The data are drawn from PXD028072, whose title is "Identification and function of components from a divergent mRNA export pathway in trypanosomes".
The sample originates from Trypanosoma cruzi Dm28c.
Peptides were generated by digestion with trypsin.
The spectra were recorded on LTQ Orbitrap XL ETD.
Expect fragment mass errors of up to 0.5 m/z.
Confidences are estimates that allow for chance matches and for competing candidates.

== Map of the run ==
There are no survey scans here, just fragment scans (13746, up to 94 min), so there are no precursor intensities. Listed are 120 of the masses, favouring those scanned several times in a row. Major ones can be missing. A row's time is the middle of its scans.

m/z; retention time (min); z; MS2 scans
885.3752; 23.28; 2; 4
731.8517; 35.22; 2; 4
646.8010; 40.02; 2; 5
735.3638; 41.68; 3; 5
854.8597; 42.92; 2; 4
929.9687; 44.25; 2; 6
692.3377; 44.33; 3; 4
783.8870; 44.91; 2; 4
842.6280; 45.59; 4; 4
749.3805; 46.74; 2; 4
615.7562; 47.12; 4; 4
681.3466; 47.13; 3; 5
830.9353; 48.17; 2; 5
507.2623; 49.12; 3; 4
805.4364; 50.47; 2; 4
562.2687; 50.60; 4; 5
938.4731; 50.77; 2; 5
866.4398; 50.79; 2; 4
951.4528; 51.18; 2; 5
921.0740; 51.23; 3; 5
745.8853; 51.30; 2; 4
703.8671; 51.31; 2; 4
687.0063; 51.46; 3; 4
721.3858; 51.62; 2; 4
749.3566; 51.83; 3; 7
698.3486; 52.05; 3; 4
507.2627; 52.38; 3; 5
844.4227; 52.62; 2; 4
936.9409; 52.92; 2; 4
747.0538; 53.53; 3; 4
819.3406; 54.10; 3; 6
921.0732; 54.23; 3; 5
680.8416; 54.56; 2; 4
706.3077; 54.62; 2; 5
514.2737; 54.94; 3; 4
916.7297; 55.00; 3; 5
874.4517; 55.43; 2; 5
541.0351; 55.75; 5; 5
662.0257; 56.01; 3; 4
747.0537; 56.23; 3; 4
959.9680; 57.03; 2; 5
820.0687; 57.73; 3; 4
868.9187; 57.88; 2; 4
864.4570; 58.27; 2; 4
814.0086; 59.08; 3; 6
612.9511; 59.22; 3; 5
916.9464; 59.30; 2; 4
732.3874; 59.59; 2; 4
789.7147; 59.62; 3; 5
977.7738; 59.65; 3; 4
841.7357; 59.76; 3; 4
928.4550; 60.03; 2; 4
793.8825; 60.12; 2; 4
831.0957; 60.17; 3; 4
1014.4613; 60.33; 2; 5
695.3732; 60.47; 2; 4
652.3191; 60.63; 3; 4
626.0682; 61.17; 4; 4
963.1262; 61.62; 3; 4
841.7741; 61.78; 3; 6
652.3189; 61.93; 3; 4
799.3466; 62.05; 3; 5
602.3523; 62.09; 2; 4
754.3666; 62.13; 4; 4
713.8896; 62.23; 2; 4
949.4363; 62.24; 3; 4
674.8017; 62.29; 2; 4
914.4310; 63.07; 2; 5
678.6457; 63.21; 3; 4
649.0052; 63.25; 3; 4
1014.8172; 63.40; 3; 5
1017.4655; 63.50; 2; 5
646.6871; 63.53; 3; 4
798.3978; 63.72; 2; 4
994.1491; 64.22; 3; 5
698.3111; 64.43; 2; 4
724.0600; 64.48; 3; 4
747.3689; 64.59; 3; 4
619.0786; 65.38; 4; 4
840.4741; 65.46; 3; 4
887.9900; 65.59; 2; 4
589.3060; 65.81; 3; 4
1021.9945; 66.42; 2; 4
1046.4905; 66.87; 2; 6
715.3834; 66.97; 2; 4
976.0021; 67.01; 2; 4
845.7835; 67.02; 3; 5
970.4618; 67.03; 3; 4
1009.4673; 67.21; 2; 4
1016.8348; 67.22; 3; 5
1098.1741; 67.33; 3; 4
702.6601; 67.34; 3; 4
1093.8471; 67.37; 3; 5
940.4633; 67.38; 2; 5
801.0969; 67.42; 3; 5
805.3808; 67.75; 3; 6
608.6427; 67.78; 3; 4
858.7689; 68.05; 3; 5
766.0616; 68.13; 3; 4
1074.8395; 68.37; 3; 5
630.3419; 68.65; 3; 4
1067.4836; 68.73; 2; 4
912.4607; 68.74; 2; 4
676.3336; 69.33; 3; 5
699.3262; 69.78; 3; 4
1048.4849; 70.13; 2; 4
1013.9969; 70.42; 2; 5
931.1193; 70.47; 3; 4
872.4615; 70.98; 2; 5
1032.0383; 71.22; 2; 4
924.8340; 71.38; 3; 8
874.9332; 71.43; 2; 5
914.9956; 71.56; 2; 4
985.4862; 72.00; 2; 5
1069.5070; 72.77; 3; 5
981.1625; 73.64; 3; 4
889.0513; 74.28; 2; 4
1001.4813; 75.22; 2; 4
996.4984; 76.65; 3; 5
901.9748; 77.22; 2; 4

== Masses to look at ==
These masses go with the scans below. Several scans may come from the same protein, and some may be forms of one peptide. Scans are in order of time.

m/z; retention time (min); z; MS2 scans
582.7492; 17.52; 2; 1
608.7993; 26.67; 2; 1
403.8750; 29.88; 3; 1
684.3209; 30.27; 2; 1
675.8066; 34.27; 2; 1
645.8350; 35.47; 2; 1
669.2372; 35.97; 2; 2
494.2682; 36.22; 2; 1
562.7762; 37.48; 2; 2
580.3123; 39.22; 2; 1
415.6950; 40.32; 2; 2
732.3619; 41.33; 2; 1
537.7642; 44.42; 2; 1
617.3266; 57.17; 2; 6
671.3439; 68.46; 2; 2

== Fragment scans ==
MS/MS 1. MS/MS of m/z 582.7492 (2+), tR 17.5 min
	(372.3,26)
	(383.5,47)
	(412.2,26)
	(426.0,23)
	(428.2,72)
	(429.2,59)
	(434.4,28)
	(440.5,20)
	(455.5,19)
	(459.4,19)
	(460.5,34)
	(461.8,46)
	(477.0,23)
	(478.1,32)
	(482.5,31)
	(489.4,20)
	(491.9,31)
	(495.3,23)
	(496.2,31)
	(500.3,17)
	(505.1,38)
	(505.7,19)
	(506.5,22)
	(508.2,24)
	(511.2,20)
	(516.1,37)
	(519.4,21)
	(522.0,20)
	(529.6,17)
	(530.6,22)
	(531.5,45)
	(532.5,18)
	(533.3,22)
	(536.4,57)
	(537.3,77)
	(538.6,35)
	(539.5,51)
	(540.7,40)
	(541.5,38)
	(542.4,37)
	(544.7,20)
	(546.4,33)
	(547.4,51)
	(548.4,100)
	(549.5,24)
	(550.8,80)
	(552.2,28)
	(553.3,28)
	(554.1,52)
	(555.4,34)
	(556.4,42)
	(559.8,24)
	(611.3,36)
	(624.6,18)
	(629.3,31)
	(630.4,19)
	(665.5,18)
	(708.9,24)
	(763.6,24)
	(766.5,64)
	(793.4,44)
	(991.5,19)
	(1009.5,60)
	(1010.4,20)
Ranked matches: unknown

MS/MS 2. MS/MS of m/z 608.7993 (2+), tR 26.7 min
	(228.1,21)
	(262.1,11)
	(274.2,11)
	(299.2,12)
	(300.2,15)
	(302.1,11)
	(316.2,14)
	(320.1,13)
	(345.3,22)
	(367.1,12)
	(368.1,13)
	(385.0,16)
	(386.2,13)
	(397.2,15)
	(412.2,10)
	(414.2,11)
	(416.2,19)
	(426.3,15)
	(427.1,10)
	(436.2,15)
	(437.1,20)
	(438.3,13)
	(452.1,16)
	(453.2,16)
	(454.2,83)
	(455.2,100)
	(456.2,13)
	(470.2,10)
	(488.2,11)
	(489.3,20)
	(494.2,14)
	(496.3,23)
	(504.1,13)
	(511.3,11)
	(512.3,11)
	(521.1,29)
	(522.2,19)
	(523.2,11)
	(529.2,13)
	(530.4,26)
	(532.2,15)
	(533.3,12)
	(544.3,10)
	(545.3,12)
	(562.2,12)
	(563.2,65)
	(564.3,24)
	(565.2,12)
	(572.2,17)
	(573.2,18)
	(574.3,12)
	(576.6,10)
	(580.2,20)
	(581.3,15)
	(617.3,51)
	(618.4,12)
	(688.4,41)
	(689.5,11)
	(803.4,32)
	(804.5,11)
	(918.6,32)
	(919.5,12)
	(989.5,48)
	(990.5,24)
Ranked matches:
1. LNADDASNAAVR | 0.99
Peak labels:
- 228.1: b2
- 274.2: y2
- 299.2: b3
- 345.3: y3
- 397.2: b4-NH3
- 414.2: b4
- 416.2: y4
- 511.3: b5-H2O
- 529.2: b5
- 530.4: y5
- 617.3: y6
- 618.4: y6 13C
- 688.4: y7
- 689.5: y7 13C
- 803.4: y8
- 804.5: y8 13C
- 918.6: y9
- 919.5: y9 13C
- 989.5: y10
- 990.5: y10 13C

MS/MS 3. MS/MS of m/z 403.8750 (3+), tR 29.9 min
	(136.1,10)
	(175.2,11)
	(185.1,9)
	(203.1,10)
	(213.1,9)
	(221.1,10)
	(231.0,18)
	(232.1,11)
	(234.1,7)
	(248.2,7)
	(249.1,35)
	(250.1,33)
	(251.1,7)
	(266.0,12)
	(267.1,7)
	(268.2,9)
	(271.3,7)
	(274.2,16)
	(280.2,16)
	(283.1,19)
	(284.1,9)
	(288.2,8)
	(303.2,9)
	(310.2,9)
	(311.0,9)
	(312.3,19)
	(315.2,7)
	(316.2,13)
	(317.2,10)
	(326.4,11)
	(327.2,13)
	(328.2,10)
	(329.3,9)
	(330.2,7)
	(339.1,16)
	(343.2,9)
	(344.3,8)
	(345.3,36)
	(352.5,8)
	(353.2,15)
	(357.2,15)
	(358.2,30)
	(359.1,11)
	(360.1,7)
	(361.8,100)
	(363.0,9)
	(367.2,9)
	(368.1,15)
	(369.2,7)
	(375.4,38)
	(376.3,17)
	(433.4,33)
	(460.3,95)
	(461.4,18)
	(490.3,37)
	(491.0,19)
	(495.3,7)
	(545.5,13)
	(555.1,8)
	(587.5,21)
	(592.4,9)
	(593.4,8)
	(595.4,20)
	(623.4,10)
Ranked matches:
1. TEKDIYDAVR | 0.99
Peak labels:
- 136.1: Y immonium
- 175.2: y1
- 213.1: b2-H2O
- 274.2: y2
- 312.3: y5++
- 327.2: y3-H2O or y8+++
- 345.3: y3
- 433.4: b7++
- 460.3: y4
- 461.4: y4 13C
- 490.3: y8++
- 555.1: y9++
- 623.4: y5

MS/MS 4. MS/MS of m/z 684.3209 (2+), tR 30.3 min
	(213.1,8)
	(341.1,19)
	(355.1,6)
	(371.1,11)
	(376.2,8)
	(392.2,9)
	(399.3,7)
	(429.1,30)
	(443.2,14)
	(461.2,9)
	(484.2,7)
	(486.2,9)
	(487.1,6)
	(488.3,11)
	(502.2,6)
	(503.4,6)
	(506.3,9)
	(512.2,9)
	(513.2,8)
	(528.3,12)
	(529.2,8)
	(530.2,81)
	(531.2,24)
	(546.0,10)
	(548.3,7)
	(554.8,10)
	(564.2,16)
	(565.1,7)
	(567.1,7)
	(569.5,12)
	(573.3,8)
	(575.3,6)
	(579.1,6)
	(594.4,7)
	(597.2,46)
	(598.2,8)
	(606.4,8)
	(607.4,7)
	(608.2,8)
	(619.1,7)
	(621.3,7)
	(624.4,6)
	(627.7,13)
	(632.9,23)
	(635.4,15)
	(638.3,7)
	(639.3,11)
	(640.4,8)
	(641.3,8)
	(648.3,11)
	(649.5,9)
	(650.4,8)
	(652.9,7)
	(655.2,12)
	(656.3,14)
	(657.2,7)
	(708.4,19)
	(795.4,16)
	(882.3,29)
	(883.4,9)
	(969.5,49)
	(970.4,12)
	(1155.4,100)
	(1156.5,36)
Ranked matches:
1. LVGESSSSDEMVK | 0.99
Peak labels:
- 213.1: b2
- 399.3: b4
- 486.2: b5
- 488.3: y4-H2O
- 506.3: y4
- 573.3: b6
- 621.3: y5
- 708.4: y6
- 795.4: y7
- 882.3: y8
- 883.4: y8 13C
- 969.5: y9
- 970.4: y9 13C
- 1155.4: y11
- 1156.5: y11 13C

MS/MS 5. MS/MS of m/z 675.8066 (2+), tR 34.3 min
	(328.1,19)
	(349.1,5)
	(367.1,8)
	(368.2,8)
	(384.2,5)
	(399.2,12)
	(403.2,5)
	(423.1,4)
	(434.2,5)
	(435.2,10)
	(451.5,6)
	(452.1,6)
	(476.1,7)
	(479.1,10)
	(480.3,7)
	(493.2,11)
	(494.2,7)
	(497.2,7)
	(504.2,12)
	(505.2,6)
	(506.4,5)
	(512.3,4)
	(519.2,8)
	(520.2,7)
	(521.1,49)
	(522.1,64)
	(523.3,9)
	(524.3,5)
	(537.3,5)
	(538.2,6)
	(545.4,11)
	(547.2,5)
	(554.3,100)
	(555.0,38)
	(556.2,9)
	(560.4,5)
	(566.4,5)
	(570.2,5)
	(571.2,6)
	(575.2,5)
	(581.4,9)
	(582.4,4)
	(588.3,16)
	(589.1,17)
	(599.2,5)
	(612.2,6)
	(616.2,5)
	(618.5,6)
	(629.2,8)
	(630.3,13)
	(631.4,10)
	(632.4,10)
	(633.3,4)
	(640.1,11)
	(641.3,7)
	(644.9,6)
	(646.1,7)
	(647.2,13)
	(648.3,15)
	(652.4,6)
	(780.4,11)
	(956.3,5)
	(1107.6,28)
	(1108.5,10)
Ranked matches:
1. NEPTEQAGYWR | 0.99
Peak labels:
- 545.4: y9-H2O++
- 554.3: y9++ or b5-NH3
- 571.2: b5
- 581.4: y4
- 582.4: y4 13C
- 652.4: y5
- 780.4: y6
- 1107.6: y9
- 1108.5: y9 13C

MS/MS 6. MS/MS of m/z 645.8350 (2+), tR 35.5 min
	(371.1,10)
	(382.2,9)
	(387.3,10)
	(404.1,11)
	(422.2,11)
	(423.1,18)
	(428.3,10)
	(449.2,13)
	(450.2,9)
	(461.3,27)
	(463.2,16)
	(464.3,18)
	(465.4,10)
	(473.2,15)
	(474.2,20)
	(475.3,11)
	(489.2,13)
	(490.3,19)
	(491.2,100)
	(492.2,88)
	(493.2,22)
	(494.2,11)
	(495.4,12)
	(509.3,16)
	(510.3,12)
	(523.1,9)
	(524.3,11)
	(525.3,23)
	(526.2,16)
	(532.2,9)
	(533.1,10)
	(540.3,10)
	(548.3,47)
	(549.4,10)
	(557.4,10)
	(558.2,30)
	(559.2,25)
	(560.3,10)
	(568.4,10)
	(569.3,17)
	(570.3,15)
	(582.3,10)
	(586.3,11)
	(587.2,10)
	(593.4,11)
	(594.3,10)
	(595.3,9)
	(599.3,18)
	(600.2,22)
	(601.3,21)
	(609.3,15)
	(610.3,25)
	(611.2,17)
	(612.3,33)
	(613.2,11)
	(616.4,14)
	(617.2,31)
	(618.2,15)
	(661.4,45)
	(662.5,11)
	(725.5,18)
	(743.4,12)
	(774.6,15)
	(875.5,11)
Ranked matches:
1. GTADATILSANTR | 0.99
Peak labels:
- 461.3: y4
- 548.3: y5
- 549.4: y5 13C
- 612.3: b7-H2O
- 613.2: b7-H2O 13C
- 617.2: y12++
- 661.4: y6
- 662.5: y6 13C
- 725.5: b8-H2O
- 743.4: b8
- 774.6: y7
- 875.5: y8

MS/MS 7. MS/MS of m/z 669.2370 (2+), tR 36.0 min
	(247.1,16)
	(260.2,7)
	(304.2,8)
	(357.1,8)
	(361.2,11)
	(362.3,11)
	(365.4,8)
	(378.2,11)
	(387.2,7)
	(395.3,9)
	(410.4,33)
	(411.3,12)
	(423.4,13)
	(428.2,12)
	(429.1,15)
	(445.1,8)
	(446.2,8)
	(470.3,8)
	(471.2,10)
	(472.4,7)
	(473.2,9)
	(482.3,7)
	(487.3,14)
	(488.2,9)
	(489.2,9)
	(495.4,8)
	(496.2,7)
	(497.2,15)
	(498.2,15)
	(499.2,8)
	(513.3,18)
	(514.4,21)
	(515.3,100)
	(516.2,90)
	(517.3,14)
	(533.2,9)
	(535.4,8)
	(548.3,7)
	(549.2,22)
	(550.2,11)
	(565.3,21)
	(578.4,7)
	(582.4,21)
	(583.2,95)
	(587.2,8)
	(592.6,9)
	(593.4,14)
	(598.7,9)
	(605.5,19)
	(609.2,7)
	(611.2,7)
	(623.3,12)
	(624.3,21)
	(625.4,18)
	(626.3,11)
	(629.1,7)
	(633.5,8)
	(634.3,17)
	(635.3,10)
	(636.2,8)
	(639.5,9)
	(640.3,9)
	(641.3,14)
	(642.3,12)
Ranked matches: none found

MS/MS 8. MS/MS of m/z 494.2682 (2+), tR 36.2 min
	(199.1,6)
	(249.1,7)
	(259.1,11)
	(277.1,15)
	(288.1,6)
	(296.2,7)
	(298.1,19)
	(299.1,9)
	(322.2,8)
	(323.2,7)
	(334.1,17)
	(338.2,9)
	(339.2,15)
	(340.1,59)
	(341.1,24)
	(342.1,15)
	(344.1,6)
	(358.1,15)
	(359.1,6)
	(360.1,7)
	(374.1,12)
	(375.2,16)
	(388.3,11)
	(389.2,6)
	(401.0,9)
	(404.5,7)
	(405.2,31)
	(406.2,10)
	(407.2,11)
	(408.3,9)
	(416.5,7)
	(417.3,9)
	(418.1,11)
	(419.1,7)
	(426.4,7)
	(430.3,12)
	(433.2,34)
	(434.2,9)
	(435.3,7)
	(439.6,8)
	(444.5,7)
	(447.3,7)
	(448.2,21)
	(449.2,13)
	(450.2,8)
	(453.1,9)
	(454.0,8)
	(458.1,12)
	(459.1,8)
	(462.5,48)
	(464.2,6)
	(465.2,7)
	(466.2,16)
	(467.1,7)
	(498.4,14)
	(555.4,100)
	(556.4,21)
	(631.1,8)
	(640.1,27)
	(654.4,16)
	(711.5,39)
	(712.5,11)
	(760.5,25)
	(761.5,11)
Ranked matches:
1. M(+15.99)EGVGPILR | 0.99
Peak labels:
- 249.1: a2
- 259.1: b2-H2O
- 277.1: b2
- 288.1: y2
- 334.1: b3
- 433.2: b4
- 434.2: b4 13C
- 498.4: y4
- 555.4: y5
- 556.4: y5 13C
- 654.4: y6
- 711.5: y7
- 712.5: y7 13C

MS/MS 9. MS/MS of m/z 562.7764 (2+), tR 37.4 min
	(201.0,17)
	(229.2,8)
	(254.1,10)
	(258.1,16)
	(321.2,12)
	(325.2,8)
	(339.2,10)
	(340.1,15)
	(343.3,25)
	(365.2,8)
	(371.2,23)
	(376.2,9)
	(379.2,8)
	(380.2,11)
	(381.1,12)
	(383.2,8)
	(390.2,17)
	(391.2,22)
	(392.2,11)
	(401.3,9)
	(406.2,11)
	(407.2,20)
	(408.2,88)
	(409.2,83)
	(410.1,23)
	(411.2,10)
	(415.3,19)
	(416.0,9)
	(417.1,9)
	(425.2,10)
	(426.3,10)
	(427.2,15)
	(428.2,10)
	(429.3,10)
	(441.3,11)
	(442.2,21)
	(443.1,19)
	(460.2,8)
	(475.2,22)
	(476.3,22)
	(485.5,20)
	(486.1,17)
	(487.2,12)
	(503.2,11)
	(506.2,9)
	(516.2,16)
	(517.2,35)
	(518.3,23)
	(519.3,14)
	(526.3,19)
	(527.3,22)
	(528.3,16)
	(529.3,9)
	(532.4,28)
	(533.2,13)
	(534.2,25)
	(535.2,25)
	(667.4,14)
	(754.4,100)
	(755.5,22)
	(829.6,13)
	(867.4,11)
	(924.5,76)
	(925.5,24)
Ranked matches:
1. AEGISDEYLK | 0.99
Peak labels:
- 201.0: b2
- 258.1: b3
- 343.3: a4
- 371.2: b4
- 406.2: y3-NH3
- 667.4: y5
- 754.4: y6
- 755.5: y6 13C
- 867.4: y7
- 924.5: y8
- 925.5: y8 13C

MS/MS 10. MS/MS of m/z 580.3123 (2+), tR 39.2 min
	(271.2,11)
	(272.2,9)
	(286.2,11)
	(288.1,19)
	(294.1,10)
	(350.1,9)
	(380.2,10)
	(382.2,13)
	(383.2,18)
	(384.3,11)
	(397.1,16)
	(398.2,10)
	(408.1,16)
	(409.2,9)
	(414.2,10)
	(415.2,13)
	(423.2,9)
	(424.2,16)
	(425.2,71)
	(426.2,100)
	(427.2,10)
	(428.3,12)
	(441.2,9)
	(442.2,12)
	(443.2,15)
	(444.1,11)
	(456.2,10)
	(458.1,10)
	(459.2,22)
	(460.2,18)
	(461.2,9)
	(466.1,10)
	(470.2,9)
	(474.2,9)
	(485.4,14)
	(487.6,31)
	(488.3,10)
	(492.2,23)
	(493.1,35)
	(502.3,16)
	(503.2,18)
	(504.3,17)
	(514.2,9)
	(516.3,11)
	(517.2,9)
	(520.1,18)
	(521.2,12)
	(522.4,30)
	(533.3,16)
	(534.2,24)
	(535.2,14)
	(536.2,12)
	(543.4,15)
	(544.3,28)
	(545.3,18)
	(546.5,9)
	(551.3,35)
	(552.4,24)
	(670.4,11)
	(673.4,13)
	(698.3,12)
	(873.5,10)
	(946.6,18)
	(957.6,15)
Ranked matches:
1. MRRTPGSPTR selected as M+1 | 0.85
2. other | 0.15
Peak labels:
- 271.2: b2-NH3
- 288.1: b2
- 426.2: b3-H2O
- 442.2: y4-H2O or b8++
- 493.1: b9++

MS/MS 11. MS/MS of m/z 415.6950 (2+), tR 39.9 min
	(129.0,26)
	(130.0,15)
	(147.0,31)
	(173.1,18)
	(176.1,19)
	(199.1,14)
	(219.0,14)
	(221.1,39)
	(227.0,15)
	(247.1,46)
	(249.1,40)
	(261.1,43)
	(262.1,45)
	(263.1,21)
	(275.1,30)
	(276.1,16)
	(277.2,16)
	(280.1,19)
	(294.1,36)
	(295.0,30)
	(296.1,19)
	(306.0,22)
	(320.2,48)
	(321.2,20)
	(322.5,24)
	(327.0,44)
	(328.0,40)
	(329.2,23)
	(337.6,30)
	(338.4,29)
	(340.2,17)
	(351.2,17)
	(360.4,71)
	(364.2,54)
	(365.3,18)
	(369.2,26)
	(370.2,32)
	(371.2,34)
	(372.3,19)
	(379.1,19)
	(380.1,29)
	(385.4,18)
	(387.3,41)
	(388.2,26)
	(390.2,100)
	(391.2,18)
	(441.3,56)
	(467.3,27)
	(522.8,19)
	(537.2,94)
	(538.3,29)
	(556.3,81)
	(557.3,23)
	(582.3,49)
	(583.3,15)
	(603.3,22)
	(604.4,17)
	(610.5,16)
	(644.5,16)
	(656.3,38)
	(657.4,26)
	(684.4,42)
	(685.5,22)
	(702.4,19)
Ranked matches: no reliable match

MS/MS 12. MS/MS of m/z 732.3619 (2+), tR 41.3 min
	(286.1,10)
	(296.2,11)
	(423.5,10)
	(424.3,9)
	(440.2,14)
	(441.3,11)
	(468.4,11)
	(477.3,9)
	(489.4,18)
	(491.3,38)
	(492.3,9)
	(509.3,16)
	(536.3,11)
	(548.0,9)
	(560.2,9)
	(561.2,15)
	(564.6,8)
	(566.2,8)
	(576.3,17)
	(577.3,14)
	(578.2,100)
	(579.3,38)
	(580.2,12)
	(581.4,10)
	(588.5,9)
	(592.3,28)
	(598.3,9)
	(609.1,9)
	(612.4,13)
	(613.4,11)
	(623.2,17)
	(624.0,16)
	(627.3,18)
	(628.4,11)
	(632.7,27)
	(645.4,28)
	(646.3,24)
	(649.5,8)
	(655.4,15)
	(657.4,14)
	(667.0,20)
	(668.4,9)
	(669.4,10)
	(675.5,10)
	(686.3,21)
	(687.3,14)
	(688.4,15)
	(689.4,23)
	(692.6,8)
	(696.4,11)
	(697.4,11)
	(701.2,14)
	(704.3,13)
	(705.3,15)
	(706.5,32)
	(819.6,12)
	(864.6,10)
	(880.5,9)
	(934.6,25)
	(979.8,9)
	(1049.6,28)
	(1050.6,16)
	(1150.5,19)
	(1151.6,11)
Ranked matches:
1. LSLTDDINTTNEK | 0.99
Peak labels:
- 296.2: b3-H2O
- 491.3: y4
- 492.3: y4 13C
- 592.3: y5
- 627.3: b6-H2O
- 645.4: b6
- 688.4: y6-H2O
- 706.5: y6
- 934.6: y8
- 1049.6: y9
- 1050.6: y9 13C
- 1150.5: y10
- 1151.6: y10 13C

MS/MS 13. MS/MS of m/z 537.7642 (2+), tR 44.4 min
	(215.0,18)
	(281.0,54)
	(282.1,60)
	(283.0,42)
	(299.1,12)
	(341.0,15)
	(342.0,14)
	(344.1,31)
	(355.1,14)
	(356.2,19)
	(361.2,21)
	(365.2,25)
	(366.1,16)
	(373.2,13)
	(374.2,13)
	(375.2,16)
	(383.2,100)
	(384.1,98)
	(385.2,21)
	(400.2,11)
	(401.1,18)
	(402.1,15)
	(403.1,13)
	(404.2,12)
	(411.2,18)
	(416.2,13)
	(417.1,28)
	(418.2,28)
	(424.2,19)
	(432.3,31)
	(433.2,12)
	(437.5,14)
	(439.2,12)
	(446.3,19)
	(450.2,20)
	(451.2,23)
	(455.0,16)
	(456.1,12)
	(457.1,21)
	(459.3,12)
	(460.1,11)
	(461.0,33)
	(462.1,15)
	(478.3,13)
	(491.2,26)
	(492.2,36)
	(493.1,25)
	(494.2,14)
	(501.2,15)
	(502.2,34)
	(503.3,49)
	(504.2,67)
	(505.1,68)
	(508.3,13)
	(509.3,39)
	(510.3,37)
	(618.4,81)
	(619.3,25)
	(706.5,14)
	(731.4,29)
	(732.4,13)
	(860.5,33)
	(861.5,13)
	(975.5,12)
Ranked matches:
1. VDELDAAWR | 0.99
Peak labels:
- 215.0: b2
- 344.1: b3
- 361.2: y2
- 432.3: y3
- 433.2: y3 13C
- 439.2: b4-H2O
- 503.3: y4
- 618.4: y5
- 619.3: y5 13C
- 731.4: y6
- 732.4: y6 13C
- 860.5: y7
- 861.5: y7 13C
- 975.5: y8

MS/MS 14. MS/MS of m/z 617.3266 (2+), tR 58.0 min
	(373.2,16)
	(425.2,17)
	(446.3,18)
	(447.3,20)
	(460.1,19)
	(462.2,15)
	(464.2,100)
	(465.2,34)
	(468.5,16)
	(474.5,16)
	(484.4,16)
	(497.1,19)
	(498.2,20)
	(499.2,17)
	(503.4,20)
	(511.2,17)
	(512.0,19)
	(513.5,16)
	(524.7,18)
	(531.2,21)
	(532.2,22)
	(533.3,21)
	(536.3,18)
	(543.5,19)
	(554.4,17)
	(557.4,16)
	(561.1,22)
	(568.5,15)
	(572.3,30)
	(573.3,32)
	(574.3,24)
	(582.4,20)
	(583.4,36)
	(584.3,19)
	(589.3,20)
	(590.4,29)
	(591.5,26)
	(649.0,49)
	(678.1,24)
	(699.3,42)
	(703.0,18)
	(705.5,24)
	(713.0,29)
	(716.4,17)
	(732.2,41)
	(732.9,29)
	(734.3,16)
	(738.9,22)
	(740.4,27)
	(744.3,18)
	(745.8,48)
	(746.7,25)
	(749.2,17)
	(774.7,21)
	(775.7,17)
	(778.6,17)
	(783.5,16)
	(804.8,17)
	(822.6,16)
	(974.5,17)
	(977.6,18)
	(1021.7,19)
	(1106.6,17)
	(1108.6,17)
Ranked matches: no reliable match

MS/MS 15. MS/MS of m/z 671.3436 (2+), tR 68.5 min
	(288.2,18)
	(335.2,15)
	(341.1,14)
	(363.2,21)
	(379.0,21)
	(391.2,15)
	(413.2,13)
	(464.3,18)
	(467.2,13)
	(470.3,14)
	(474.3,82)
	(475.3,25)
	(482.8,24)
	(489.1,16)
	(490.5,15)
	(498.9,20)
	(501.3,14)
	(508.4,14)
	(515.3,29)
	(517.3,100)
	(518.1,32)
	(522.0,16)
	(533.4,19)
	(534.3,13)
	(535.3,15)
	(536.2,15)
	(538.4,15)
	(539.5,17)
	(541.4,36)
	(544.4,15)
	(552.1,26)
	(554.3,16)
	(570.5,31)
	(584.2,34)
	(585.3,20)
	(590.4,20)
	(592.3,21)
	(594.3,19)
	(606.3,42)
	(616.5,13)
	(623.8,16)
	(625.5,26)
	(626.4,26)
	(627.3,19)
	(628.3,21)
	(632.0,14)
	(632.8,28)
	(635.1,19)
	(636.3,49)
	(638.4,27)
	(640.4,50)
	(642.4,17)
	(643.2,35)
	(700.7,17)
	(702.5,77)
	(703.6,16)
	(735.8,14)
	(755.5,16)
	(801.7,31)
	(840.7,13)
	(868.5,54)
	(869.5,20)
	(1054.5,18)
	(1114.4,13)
Ranked matches:
1. (-17.03)-QTQEAVDIWLR | 0.98
Peak labels:
- 288.2: y2
- 341.1: b3
- 470.3: b4
- 474.3: y3
- 475.3: y3 13C
- 541.4: b5
- 640.4: b6
- 702.5: y5
- 703.6: y5 13C
- 755.5: b7
- 801.7: y6
- 868.5: b8
- 869.5: b8 13C
- 1054.5: b9

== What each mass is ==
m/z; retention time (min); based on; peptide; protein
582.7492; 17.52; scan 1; no label; -
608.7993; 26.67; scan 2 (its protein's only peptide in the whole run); LNADDASNAAVR; protein disulfide-isomerase (V5DR98) (rests on one peptide)
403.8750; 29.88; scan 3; TEKDIYDAVR; PEPCK
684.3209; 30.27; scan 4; LVGESSSSDEMVK; Calpain-like cysteine peptidase (V5BEL3)
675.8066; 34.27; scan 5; NEPTEQAGYWR; Retrotransposon hot spot (RHS) protein (V5AKS1)
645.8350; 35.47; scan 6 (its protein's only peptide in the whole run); GTADATILSANTR; AMP-dependent synthetase/ligase domain-containing protein (V5BC74) (rests on one peptide)
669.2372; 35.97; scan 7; no label; -
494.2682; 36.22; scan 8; M(+15.99)EGVGPILR; Retrotransposon hot spot (RHS) protein (V5AKS1)
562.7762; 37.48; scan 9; AEGISDEYLK; Calpain-like cysteine peptidase (V5BEL3)
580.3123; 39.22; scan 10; MRRTPGSPTR selected as M+1; -
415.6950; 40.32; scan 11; no label; -
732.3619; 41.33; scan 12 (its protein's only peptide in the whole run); LSLTDDINTTNEK; aspartate--tRNA ligase (V5AS93) (rests on one peptide)
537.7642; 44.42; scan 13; VDELDAAWR; G6PDH1
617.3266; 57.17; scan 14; no label; -
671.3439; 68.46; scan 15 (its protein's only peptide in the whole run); (-17.03)-QTQEAVDIWLR; Letm1 RBD domain-containing protein (V5DIA8) (rests on one peptide)

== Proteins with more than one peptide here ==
- Scans 4 and 9: 2 peptides of Calpain-like cysteine peptidase (TCDM_09423, V5BEL3). These scans cover residues 136-145 and 165-177 of its 692 residues.
- Scans 5 and 8: 2 peptides of Retrotransposon hot spot (RHS) protein (TCDM_11153, V5AKS1). These scans cover residues 637-647 and 653-661 of its 835 residues.